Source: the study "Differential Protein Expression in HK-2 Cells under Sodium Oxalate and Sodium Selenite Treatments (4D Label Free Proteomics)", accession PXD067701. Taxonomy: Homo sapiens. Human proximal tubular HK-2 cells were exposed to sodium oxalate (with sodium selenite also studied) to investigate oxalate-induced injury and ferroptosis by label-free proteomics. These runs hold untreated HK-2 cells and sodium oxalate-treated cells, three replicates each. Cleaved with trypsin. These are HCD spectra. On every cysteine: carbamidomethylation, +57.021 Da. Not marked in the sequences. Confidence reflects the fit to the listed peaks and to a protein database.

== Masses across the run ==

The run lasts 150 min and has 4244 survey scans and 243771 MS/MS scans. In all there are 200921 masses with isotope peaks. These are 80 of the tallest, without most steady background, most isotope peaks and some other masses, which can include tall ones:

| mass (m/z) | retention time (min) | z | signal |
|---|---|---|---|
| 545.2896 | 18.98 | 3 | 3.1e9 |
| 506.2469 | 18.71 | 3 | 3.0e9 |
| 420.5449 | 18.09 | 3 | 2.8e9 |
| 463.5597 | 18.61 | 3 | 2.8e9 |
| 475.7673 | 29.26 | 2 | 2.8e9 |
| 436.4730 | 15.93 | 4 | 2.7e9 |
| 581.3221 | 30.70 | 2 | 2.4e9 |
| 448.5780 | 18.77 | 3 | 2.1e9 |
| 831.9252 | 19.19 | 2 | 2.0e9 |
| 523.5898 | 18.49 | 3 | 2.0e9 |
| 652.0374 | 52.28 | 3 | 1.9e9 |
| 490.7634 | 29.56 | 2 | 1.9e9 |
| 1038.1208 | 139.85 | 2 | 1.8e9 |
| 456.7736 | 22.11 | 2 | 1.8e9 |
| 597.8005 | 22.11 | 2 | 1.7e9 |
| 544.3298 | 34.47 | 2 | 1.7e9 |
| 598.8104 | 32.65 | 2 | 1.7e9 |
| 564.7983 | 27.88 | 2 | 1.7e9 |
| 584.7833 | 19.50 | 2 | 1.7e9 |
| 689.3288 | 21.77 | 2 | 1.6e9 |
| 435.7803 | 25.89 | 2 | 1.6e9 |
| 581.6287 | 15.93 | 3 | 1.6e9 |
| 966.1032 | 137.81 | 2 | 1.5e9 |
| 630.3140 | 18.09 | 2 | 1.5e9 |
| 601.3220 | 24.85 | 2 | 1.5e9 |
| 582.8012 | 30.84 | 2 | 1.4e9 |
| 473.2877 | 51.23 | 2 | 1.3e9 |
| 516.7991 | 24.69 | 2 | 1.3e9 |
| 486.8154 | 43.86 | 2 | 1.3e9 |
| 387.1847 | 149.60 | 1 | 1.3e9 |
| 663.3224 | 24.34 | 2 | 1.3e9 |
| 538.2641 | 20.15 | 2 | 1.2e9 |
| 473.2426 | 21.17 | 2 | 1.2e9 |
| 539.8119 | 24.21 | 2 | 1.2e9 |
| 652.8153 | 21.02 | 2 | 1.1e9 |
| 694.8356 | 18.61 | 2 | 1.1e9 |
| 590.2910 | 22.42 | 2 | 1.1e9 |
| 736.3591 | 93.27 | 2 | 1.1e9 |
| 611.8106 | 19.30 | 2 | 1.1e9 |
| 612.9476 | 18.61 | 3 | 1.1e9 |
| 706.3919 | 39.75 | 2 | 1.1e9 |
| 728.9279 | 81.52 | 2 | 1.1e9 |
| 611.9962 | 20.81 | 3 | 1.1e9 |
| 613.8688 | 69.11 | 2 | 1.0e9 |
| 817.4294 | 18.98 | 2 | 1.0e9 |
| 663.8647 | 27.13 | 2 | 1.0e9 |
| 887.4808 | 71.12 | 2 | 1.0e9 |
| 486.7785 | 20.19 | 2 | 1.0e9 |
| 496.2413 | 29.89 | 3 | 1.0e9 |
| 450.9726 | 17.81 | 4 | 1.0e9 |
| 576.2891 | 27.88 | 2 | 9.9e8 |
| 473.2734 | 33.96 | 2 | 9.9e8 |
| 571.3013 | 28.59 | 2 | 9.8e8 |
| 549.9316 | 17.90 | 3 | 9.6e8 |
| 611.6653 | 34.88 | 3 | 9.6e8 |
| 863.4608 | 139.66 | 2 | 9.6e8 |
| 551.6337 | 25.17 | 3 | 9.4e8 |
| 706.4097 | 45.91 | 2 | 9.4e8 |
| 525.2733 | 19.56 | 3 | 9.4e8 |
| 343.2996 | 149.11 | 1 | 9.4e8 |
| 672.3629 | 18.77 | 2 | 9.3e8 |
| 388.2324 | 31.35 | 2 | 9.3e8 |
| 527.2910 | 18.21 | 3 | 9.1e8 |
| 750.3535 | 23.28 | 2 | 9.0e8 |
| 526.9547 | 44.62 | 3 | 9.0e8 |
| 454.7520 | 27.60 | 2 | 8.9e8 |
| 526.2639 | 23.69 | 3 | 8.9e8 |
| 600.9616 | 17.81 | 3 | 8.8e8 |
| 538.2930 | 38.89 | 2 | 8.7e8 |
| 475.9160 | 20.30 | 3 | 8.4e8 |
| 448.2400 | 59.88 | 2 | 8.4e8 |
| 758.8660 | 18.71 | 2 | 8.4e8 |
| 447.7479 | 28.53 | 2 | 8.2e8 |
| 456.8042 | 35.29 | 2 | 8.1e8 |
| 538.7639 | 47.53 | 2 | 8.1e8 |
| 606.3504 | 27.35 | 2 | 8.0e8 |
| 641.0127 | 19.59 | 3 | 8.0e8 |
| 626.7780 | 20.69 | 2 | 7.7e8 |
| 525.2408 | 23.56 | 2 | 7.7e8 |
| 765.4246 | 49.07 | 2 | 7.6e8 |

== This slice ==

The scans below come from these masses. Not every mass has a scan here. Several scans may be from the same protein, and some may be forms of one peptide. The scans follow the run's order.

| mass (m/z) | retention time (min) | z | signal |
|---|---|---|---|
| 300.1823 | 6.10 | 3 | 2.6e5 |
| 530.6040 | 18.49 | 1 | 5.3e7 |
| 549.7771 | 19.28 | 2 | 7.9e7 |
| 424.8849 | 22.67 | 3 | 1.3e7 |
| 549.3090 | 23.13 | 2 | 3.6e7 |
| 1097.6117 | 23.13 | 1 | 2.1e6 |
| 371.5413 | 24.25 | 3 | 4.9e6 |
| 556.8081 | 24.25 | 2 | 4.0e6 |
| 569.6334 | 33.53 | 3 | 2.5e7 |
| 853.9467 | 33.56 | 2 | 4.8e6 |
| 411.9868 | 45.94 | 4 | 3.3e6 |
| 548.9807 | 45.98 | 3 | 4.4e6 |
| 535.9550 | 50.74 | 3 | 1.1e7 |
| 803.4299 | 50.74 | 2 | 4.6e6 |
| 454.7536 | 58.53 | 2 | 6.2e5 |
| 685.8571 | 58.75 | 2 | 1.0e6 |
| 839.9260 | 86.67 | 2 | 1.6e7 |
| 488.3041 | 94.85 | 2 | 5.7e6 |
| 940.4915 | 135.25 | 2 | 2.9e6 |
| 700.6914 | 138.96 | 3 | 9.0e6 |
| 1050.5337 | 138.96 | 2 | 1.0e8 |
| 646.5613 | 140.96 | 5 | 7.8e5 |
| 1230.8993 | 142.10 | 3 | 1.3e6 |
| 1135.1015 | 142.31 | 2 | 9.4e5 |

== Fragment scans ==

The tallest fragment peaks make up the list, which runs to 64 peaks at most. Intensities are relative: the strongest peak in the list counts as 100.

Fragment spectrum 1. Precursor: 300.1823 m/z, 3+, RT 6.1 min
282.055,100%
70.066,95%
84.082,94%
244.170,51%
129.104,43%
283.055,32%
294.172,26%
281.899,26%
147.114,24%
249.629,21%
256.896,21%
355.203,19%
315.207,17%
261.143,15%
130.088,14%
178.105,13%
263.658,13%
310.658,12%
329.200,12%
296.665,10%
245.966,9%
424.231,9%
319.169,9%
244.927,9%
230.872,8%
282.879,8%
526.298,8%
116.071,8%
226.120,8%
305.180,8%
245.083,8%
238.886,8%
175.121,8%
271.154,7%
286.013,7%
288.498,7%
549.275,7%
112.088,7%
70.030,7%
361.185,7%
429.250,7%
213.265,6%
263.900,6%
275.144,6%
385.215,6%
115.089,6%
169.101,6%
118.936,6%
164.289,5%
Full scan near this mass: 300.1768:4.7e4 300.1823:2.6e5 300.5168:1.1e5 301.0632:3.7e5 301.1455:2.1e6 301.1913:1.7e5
Annotated peaks: 147.11 -> y1; 244.17 -> y2; 315.21 -> y3; 429.25 -> y4; 526.30 -> y5; 263.66 -> y5 2+; 385.22 -> y7 2+; 129.10 -> b2 2+; 130.09 -> y1-NH3; 355.20 -> b3-NH3; 178.11 -> b3-NH3 2+; 319.17 -> b6-NH3 2+; 294.17 -> p-NH3 3+; 70.07 -> immonium P; 84.08 -> immonium K-NH3
Interpretation: KKDPNAPK selected as M+1
Estimated confidence: 99%
Source protein: High mobility group protein B3 (HMGB3, O15347) (or a close relative)

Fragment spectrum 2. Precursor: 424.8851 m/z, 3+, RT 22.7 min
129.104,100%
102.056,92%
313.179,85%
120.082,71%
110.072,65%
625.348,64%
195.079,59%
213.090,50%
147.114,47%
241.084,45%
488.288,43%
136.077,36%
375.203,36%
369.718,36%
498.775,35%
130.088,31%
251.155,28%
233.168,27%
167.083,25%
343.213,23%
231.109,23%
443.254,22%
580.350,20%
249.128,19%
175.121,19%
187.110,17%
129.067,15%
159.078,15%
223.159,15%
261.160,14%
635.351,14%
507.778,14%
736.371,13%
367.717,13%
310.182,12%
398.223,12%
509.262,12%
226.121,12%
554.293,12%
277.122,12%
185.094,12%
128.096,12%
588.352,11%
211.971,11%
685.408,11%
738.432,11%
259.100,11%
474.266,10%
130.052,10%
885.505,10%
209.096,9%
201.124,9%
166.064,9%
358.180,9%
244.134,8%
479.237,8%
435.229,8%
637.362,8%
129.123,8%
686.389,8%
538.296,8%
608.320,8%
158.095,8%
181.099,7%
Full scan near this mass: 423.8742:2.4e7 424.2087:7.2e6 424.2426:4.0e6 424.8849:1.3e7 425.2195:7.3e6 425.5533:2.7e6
Annotated peaks: 147.11 -> y1; 261.16 -> y2; 375.20 -> y3; 488.29 -> y4; 625.35 -> y5; 313.18 -> y5 2+; 738.43 -> y6; 369.72 -> y6 2+; 885.51 -> y7; 443.25 -> y7 2+; 507.78 -> y8 2+; 259.10 -> b2; 129.10 -> y1-H2O; 130.09 -> y1-NH3; 244.13 -> y2-NH3; 358.18 -> y3-NH3; 608.32 -> y5-NH3; 498.78 -> y8-H2O 2+; 241.08 -> b2-H2O; 102.06 -> a1; 223.16 -> IH-CO internal; 249.13 -> EF-CO internal; 251.16 -> IH internal; 277.12 -> EF internal; 398.22 -> FIH internal; 110.07 -> immonium H; 120.08 -> immonium F
Interpretation: EEEFIHINNK
Estimated confidence: 99%
Source protein: Lysine--tRNA ligase (KARS1, Q15046)

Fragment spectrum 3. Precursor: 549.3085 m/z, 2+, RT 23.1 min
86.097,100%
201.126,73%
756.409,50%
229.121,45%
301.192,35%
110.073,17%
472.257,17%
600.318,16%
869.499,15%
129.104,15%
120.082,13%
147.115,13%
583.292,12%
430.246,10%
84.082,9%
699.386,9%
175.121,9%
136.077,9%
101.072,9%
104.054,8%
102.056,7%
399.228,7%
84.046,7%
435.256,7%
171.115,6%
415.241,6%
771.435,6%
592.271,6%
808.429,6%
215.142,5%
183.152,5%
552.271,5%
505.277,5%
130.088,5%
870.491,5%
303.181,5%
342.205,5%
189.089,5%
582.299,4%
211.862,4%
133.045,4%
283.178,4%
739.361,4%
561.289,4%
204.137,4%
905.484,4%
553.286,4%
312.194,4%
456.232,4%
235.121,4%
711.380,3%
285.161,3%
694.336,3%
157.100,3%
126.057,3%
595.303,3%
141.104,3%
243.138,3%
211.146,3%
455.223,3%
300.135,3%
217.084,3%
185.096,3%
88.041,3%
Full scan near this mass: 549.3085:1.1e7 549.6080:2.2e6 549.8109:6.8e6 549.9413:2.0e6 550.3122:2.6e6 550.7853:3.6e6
Annotated peaks: 147.12 -> y1; 204.14 -> y2; 301.19 -> y3; 415.24 -> y4; 472.26 -> y5; 600.32 -> y6; 699.39 -> y7; 756.41 -> y8; 869.50 -> y9; 435.26 -> y9 2+; 229.12 -> b2; 342.21 -> b3; 399.23 -> b4; 129.10 -> y1-H2O; 130.09 -> y1-NH3; 283.18 -> y3-H2O; 455.22 -> y5-NH3; 583.29 -> y6-NH3; 88.04 -> a1; 201.13 -> a2; 157.10 -> GV internal; 171.12 -> IG internal; 285.16 -> GVQ internal; 300.14 -> QGN internal; 84.05 -> immonium Q-NH3; 84.08 -> immonium K-NH3; 86.10 -> immonium L/I; 101.07 -> immonium Q
Interpretation: DIIGVQGNPGK
Estimated confidence: 99%
Source protein: Lysine--tRNA ligase (KARS1, Q15046)

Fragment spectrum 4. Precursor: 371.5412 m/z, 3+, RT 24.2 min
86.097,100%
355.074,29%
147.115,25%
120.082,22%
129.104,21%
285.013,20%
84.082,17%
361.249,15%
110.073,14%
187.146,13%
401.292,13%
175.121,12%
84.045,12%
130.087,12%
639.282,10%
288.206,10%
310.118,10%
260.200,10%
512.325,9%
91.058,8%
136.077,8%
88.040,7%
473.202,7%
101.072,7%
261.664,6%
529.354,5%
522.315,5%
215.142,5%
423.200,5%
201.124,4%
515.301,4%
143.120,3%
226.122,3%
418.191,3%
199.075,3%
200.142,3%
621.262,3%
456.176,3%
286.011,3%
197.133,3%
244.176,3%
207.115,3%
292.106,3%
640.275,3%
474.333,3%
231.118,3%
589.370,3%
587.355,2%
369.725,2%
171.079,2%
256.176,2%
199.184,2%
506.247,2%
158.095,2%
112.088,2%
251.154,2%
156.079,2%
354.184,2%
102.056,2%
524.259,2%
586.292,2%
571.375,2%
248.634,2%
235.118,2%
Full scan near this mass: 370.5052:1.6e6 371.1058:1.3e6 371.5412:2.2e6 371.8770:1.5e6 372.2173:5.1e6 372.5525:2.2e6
Annotated peaks: 147.12 -> y1; 260.20 -> y2; 361.25 -> y3; 474.33 -> y4; 310.12 -> b3; 423.20 -> b4; 639.28 -> b6; 129.10 -> y1-H2O; 130.09 -> y1-NH3; 292.11 -> b3-H2O; 506.25 -> b5-H2O; 84.08 -> immonium K-NH3; 86.10 -> immonium L/I; 88.04 -> immonium D; 110.07 -> immonium H
Interpretation: GDHLTDITLK
Estimated confidence: 99%
Source protein: Lysine--tRNA ligase (KARS1, Q15046)

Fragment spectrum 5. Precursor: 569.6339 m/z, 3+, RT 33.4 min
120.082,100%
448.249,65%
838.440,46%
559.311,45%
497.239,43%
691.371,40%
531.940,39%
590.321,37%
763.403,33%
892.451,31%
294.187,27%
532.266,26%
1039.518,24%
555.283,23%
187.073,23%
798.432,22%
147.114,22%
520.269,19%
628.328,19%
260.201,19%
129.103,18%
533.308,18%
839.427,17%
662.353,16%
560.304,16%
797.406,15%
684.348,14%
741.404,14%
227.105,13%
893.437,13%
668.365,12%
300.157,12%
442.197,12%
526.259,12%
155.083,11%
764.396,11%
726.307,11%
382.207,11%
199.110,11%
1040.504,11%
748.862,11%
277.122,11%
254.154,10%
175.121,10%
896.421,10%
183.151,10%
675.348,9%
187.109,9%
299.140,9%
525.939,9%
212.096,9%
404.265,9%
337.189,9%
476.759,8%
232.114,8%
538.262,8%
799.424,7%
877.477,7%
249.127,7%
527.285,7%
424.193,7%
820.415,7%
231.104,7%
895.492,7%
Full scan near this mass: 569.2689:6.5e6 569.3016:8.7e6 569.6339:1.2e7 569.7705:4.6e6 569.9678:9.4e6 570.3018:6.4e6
Annotated peaks: 147.11 -> y1; 404.27 -> y3; 533.31 -> y4; 662.35 -> y5; 763.40 -> y6; 382.21 -> y6 2+; 892.45 -> y7; 1039.52 -> y8; 520.27 -> y8 2+; 684.35 -> y11 2+; 748.86 -> y12 2+; 797.41 -> y13 2+; 555.28 -> b5; 668.37 -> b6; 129.10 -> y1-H2O; 675.35 -> y11-H2O 2+; 538.26 -> b5-NH3; 183.15 -> a2; 527.29 -> a5; 442.20 -> PETN internal; 120.08 -> immonium F
Interpretation: LPETNLFETEETRK
Estimated confidence: 99%
Source protein: Lysine--tRNA ligase (KARS1, Q15046)

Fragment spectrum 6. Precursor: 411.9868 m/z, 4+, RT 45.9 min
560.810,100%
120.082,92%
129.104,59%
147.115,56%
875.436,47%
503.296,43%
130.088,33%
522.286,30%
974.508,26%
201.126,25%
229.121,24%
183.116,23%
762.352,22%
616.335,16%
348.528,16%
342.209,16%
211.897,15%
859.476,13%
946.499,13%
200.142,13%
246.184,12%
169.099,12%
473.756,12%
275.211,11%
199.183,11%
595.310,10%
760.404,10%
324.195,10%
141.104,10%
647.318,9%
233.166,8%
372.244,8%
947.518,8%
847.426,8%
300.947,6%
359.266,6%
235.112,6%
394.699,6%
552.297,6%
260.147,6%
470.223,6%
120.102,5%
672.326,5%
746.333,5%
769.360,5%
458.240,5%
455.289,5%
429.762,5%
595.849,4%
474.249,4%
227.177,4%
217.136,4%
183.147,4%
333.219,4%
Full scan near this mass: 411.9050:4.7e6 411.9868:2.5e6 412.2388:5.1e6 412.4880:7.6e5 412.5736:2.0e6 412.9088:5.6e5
Annotated peaks: 147.12 -> y1; 275.21 -> y2; 260.15 -> y4 2+; 616.34 -> y5; 946.50 -> y8; 473.76 -> y8 2+; 522.29 -> y9 2+; 348.53 -> y9 3+; 229.12 -> b2; 342.21 -> b3; 455.29 -> b4; 129.10 -> y1-H2O; 130.09 -> y1-NH3; 324.20 -> b3-H2O; 201.13 -> a2; 120.08 -> immonium F
Interpretation: EVLLFPAMKPEDKK
Estimated confidence: 99%
Source protein: Lysine--tRNA ligase (KARS1, Q15046)

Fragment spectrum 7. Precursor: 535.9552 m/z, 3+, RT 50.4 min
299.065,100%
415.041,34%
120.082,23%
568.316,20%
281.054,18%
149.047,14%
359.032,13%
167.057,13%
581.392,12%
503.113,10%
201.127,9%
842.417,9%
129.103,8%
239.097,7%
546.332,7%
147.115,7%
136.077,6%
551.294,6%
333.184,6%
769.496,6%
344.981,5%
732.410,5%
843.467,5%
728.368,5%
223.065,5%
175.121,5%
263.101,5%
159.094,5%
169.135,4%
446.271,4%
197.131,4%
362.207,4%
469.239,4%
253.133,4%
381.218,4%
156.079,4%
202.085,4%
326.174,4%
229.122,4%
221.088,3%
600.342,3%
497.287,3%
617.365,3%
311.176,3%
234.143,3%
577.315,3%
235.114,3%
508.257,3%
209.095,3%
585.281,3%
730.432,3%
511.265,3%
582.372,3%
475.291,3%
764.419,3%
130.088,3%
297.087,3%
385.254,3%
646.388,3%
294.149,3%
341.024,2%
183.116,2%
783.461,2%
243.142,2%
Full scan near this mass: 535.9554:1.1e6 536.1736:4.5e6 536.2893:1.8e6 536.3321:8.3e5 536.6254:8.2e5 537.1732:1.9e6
Annotated peaks: 147.12 -> y1; 234.14 -> y2; 381.22 -> y3; 728.37 -> y6; 842.42 -> y7; 243.14 -> b2; 469.24 -> b4; 568.32 -> b5; 333.18 -> b6 2+; 764.42 -> b7; 129.10 -> y1-H2O; 130.09 -> y1-NH3; 120.08 -> immonium F
Interpretation: KNPEVPVNFAEFSK
Estimated confidence: 99%
Source protein: High mobility group protein B3 (HMGB3, O15347)

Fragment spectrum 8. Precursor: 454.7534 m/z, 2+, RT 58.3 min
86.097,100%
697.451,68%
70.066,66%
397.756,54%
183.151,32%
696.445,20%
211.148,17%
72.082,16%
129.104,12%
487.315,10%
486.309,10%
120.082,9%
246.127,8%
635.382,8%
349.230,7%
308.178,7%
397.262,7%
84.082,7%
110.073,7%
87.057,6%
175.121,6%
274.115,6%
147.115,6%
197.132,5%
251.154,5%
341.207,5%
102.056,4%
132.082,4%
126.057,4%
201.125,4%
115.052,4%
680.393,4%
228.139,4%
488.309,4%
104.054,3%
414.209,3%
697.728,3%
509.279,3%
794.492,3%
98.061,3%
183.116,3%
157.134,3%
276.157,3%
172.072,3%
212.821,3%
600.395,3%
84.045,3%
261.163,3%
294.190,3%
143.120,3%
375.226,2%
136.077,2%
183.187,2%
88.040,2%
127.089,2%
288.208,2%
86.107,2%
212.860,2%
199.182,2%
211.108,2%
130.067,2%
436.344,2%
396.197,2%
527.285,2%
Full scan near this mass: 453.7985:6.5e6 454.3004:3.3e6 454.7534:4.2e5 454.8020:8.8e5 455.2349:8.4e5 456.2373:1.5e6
Annotated peaks: 147.12 -> y1; 276.16 -> y2; 375.23 -> y3; 488.31 -> y4; 635.38 -> y5; 274.12 -> b2; 129.10 -> y1-H2O; 246.13 -> a2; 72.08 -> immonium V; 84.05 -> immonium E-H2O; 84.08 -> immonium K-NH3; 86.10 -> immonium L/I; 102.06 -> immonium E; 120.08 -> immonium F
Interpretation: SWFLVEK
Estimated confidence: 70%
Source protein: Ubiquitin carboxyl-terminal hydrolase 11 (USP11, P51784), if the peptide is right

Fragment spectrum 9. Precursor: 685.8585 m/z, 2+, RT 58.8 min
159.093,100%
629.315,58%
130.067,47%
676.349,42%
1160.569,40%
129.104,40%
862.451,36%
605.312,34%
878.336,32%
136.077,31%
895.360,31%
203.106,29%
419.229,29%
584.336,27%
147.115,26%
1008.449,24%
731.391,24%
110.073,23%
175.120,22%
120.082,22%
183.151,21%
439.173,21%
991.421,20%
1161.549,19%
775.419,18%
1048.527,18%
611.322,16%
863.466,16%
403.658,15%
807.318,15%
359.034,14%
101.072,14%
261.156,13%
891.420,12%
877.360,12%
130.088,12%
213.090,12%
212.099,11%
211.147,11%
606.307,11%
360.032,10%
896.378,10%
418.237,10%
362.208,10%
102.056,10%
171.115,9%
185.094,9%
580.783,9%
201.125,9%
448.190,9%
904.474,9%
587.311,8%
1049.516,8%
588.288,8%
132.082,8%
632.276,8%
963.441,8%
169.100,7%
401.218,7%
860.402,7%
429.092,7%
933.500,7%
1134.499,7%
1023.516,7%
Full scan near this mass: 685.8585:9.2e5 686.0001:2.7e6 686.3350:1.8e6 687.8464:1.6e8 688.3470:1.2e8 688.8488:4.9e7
Annotated peaks: 175.12 -> y1; 891.42 -> y8; 1160.57 -> y11; 580.78 -> y11 2+; 629.32 -> y12 2+; 211.15 -> b2; 183.15 -> a2; 159.09 -> immonium W
Interpretation: LPPTAGWGMGIDR
Estimated confidence: 45%
Source protein: Lysine--tRNA ligase (KARS1, Q15046), if the peptide is right

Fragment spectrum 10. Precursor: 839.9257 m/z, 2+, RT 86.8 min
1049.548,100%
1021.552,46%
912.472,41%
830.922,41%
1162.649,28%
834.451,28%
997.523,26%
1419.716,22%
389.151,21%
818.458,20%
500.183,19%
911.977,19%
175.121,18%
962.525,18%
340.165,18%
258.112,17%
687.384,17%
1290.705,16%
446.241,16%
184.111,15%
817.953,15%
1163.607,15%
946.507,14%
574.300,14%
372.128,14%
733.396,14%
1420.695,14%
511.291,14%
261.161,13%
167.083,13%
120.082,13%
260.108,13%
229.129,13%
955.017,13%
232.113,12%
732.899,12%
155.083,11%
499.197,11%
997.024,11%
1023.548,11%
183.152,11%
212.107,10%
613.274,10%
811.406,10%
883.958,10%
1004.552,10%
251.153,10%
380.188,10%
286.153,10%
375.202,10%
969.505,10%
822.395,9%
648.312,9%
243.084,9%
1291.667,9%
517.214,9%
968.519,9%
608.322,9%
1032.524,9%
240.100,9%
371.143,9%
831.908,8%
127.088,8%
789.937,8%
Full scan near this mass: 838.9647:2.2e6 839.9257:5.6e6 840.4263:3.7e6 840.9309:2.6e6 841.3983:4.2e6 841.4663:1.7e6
Annotated peaks: 175.12 -> y1; 375.20 -> y3; 446.24 -> y4; 574.30 -> y5; 687.38 -> y6; 834.45 -> y7; 962.53 -> y8; 1049.55 -> y9; 1162.65 -> y10; 1290.71 -> y11; 1419.72 -> y12; 260.11 -> b2; 389.15 -> b3; 517.21 -> b4; 286.15 -> y2-H2O; 1032.52 -> y9-NH3; 243.08 -> b2-NH3; 371.14 -> b3-H2O; 372.13 -> b3-NH3; 499.20 -> b4-H2O; 500.18 -> b4-NH3; 613.27 -> b5-NH3; 232.11 -> a2; 830.92 -> p-H2O 2+; 240.10 -> EQ-H2O internal; 258.11 -> EQ internal; 261.16 -> FL internal; 120.08 -> immonium F
Interpretation: QMEQISQFLQAAER
Estimated confidence: 99%
Source protein: Transgelin-2 (TAGLN2, P37802)

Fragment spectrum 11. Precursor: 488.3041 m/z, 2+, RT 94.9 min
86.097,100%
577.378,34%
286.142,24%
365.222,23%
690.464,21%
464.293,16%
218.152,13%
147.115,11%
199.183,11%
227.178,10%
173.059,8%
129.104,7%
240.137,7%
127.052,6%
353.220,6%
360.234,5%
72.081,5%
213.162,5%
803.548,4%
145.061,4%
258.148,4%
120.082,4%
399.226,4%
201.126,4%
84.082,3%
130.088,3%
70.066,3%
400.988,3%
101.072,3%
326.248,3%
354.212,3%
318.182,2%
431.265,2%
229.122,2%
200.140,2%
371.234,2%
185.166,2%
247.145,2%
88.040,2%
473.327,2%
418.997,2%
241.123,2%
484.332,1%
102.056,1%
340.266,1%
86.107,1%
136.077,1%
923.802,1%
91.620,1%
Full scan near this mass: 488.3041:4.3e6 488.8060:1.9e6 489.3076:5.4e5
Annotated peaks: 147.12 -> y1; 464.29 -> y4; 577.38 -> y5; 690.46 -> y6; 803.55 -> y7; 173.06 -> b2; 286.14 -> b3; 399.23 -> b4; 129.10 -> y1-H2O; 130.09 -> y1-NH3; 145.06 -> a2; 258.15 -> a3; 371.23 -> a4; 199.18 -> LL-CO internal; 201.13 -> DL-CO internal; 227.18 -> LL internal; 229.12 -> DL internal; 340.27 -> LLL internal; 84.08 -> immonium K-NH3; 86.10 -> immonium L/I; 88.04 -> immonium D; 120.08 -> immonium F
Interpretation: GDLLLGFLK
Estimated confidence: 99%
Source protein: Poly(A) RNA polymerase GLD2 (TENT2, Q6PIY7)

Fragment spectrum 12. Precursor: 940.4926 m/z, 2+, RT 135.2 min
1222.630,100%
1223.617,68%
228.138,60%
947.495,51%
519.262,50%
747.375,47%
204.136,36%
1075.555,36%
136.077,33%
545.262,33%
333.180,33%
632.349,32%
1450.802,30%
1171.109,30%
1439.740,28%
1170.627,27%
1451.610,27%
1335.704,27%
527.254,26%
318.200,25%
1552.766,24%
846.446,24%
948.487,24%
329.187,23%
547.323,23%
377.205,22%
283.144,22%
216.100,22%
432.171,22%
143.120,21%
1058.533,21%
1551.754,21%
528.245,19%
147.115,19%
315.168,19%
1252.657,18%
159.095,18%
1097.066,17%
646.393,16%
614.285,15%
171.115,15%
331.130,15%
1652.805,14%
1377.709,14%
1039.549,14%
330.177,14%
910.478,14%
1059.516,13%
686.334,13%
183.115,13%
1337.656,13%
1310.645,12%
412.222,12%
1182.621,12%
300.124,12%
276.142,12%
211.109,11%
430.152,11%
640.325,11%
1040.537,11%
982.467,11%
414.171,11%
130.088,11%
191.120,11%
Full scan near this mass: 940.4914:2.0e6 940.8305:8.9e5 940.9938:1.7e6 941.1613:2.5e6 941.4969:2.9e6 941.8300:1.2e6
Annotated peaks: 147.12 -> y1; 204.14 -> y2; 333.18 -> y3; 519.26 -> y4; 632.35 -> y5; 747.38 -> y6; 846.45 -> y7; 947.50 -> y8; 1075.56 -> y9; 1222.63 -> y10; 1335.70 -> y11; 228.14 -> b2; 329.19 -> b3; 545.26 -> b5; 130.09 -> y1-NH3; 315.17 -> y3-H2O; 1058.53 -> y9-NH3; 211.11 -> b2-NH3; 412.22 -> b4-H2O; 527.25 -> b5-H2O; 528.25 -> b5-NH3; 216.10 -> NT internal; 159.10 -> immonium W
Interpretation: INTTDIFQTVDLWEGK
Estimated confidence: 99%
Source protein: Transgelin-2 (TAGLN2, P37802)

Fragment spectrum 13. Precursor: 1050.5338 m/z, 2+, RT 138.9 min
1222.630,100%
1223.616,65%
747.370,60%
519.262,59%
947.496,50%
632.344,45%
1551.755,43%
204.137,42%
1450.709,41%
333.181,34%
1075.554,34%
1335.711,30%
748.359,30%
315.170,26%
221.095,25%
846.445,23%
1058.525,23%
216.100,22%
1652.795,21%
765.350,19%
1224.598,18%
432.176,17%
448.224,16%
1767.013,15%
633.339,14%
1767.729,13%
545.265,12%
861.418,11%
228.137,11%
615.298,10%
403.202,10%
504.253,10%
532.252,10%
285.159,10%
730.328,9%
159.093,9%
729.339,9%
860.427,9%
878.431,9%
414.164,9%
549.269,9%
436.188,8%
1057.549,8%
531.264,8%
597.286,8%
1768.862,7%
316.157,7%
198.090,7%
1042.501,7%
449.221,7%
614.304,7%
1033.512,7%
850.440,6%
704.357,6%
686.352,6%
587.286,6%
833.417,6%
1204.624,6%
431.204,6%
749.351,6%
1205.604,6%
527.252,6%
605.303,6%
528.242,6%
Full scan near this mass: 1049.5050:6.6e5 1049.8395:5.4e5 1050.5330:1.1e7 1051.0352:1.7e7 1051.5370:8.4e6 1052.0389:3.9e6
Compared with scan 12, the neutral mass is about 220.08 Da heavier. Recurring here: that scan's y4, y5, y6, y7, y8, y9, y10 and y11. Moved by the same mass: that scan's b2 to 448.22 (b4 here), b3 to 549.27 (b5 here), b5 to 765.35 (b7 here).
Annotated peaks: 204.14 -> y2; 333.18 -> y3; 519.26 -> y4; 632.34 -> y5; 747.37 -> y6; 846.45 -> y7; 947.50 -> y8; 1075.55 -> y9; 1222.63 -> y10; 1335.71 -> y11; 221.10 -> b2; 448.22 -> b4; 549.27 -> b5; 765.35 -> b7; 878.43 -> b8; 315.17 -> y3-H2O; 316.16 -> y3-NH3; 1057.55 -> y9-H2O; 1058.53 -> y9-NH3; 1204.62 -> y10-H2O; 1205.60 -> y10-NH3; 531.26 -> b5-H2O; 532.25 -> b5-NH3; 860.43 -> b8-H2O; 861.42 -> b8-NH3; 850.44 -> a8; 198.09 -> NT-H2O internal; 216.10 -> NT internal; 228.14 -> IN internal; 285.16 -> GIN internal; 432.18 -> NTTD internal; 504.25 -> DIFQ internal; 159.09 -> immonium W
Interpretation: YGINTTDIFQTVDLWEGK
Estimated confidence: 99%
Source protein: Transgelin-2 (TAGLN2, P37802)

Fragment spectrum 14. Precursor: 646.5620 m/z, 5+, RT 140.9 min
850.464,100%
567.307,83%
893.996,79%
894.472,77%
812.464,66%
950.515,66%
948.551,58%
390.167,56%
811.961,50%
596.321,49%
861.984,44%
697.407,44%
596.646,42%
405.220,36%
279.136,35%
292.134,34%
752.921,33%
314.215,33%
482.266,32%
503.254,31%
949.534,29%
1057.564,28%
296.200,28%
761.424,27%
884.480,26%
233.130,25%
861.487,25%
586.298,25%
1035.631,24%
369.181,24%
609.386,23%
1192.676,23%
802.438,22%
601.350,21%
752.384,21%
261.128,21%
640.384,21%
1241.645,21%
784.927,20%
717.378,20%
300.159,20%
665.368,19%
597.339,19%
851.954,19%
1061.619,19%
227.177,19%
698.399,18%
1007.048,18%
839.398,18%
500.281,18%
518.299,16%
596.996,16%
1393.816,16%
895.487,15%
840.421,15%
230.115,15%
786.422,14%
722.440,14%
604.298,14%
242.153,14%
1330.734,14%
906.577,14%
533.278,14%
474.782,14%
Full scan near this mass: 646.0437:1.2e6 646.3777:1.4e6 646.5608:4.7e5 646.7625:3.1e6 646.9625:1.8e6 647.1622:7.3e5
Annotated peaks: 601.35 -> y5; 948.55 -> y8; 474.78 -> y8 2+; 1061.62 -> y9; 1192.68 -> y10; 665.37 -> y11 2+; 850.46 -> y14 2+; 567.31 -> y14 3+; 596.32 -> y15 3+; 950.52 -> y16 2+; 1007.05 -> y17 2+; 1057.56 -> y18 2+; 300.16 -> b3; 500.28 -> b5; 697.41 -> y6-NH3; 369.18 -> b4-H2O; 482.27 -> b5-H2O; 390.17 -> PYE internal; 503.25 -> IPYE internal; 604.30 -> PYEIT internal
Interpretation: GELSIIPYEITLLSPCLHMLPHLHFGLK
Estimated confidence: 90%
Source protein: Lysine--tRNA ligase (KARS1, Q15046)

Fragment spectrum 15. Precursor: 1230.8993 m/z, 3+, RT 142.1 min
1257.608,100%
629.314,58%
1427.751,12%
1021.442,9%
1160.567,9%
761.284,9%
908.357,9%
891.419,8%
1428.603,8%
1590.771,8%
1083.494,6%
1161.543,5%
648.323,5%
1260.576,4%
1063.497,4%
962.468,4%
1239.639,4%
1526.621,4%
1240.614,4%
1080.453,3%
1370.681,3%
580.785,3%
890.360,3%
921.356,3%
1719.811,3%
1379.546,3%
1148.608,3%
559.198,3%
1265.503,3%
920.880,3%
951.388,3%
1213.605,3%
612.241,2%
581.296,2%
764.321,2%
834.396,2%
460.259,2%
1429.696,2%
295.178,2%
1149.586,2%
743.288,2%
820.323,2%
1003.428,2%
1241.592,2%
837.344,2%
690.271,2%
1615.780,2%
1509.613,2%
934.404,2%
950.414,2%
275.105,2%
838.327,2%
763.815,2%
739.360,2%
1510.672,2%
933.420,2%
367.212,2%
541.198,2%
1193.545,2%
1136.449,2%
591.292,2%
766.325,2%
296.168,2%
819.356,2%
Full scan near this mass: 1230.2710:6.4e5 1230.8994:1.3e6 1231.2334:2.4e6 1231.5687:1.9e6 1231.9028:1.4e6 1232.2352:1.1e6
Annotated peaks: 460.26 -> y4; 591.29 -> y5; 648.32 -> y6; 834.40 -> y7; 891.42 -> y8; 962.47 -> y9; 1063.50 -> y10; 1160.57 -> y11; 580.79 -> y11 2+; 1257.61 -> y12; 629.31 -> y12 2+; 1370.68 -> y13; 1590.77 -> y15; 1719.81 -> y16; 559.20 -> b6; 761.28 -> b8; 908.36 -> b9; 1021.44 -> b10; 1136.45 -> b11; 1265.50 -> b12; 1379.55 -> b13; 1526.62 -> b14; 541.20 -> b6-H2O; 1003.43 -> b10-H2O; 1509.61 -> b14-NH3
Interpretation: AAGDDEAMFIDENFCTALEYGLPPTAGWGMGIDR
Estimated confidence: 99%
Source protein: Lysine--tRNA ligase (KARS1, Q15046)

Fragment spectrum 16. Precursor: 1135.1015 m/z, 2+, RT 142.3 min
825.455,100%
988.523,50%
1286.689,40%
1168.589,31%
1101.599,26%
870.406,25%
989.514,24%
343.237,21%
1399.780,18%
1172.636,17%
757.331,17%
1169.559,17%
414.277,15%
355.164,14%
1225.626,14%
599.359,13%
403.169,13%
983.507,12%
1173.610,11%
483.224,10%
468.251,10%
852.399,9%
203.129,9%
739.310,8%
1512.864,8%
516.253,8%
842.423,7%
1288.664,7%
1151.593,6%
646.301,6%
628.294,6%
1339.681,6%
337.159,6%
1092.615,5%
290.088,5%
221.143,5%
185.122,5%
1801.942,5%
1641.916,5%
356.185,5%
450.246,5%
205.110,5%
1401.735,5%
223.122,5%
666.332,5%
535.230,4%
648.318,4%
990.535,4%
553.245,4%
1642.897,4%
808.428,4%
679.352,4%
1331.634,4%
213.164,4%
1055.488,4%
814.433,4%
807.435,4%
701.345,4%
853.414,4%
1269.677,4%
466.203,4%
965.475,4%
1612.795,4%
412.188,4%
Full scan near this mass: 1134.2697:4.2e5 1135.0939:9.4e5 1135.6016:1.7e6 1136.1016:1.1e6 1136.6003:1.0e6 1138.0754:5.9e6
Annotated peaks: 343.24 -> y3; 414.28 -> y4; 599.36 -> y6; 825.46 -> y8; 988.52 -> y9; 1101.60 -> y10; 1172.64 -> y11; 1286.69 -> y12; 1399.78 -> y13; 1512.86 -> y14; 1641.92 -> y15; 1801.94 -> y16; 355.16 -> b4; 468.25 -> b5; 628.29 -> b6; 757.33 -> b7; 870.41 -> b8; 983.51 -> b9; 1168.59 -> b11; 807.44 -> y8-H2O; 808.43 -> y8-NH3; 1269.68 -> y12-NH3; 337.16 -> b4-H2O; 450.25 -> b5-H2O; 739.31 -> b7-H2O; 852.40 -> b8-H2O; 965.48 -> b9-H2O; 842.42 -> a8; 213.16 -> VL internal; 403.17 -> LCE internal; 412.19 -> PEGQ internal; 483.22 -> PEGQA internal; 516.25 -> LCEL internal
Interpretation: D[-18.0106]GTVLCELINALYPEGQAPVK
Estimated confidence: 45%
Other candidates: DGT[-18.0106]VLCELINALYPEGQAPVK, 40%
Source protein: Transgelin-2 (TAGLN2, P37802)

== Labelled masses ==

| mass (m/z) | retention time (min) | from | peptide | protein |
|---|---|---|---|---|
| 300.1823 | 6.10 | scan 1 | KKDPNAPK selected as M+1 | HMGB3 (or a close relative) |
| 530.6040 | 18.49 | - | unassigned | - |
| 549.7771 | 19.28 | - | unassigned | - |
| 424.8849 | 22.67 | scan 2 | EEEFIHINNK | KARS1 |
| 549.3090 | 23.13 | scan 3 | DIIGVQGNPGK | KARS1 |
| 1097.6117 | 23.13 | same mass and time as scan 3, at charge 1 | DIIGVQGNPGK | KARS1 |
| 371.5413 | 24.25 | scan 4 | GDHLTDITLK | KARS1 |
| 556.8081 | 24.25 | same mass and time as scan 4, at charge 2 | GDHLTDITLK | KARS1 |
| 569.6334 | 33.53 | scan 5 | LPETNLFETEETRK | KARS1 |
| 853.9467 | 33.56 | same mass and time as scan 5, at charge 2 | LPETNLFETEETRK | KARS1 |
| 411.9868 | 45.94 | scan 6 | EVLLFPAMKPEDKK | KARS1 |
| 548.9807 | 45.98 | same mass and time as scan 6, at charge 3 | EVLLFPAMKPEDKK | KARS1 |
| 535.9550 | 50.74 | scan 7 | KNPEVPVNFAEFSK | HMGB3 |
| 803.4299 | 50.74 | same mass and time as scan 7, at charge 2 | KNPEVPVNFAEFSK | HMGB3 |
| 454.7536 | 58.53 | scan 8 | SWFLVEK (uncertain) | USP11, if the peptide is right |
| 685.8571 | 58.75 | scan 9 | LPPTAGWGMGIDR (only a guess) | KARS1, if the peptide is right |
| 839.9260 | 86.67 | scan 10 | QMEQISQFLQAAER | TAGLN2 |
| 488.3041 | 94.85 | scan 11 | GDLLLGFLK | TENT2 |
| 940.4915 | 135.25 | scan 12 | INTTDIFQTVDLWEGK | TAGLN2 |
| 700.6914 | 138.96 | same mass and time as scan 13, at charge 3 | YGINTTDIFQTVDLWEGK | TAGLN2 |
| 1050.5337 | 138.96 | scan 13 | YGINTTDIFQTVDLWEGK | TAGLN2 |
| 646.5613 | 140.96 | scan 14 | GELSIIPYEITLLSPCLHMLPHLHFGLK | KARS1 |
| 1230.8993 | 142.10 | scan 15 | AAGDDEAMFIDENFCTALEYGLPPTAGWGMGIDR | KARS1 |
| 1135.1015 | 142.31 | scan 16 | D[-18.0106]GTVLCELINALYPEGQAPVK (site uncertain) | TAGLN2 |

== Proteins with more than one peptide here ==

- Scans 1 and 7: 2 peptides of High mobility group protein B3 (HMGB3, O15347). These scans cover residues 30-43 and 87-94 of its 200 residues. 1 of the peptides could also come from a close relative.
- Scans 2, 3, 4, 5, 6, 14 and 15: 7 peptides of Lysine--tRNA ligase (KARS1, Q15046). These scans cover residues 118-127, 166-175, 180-190, 194-221, 408-421, 520-553 and 566-579 of its 597 residues. Scan 9 may belong here too.
- Scans 10, 12, 13 and 16: 4 peptides of Transgelin-2 (TAGLN2, P37802). These scans cover residues 58-78 and 89-120 of its 199 residues.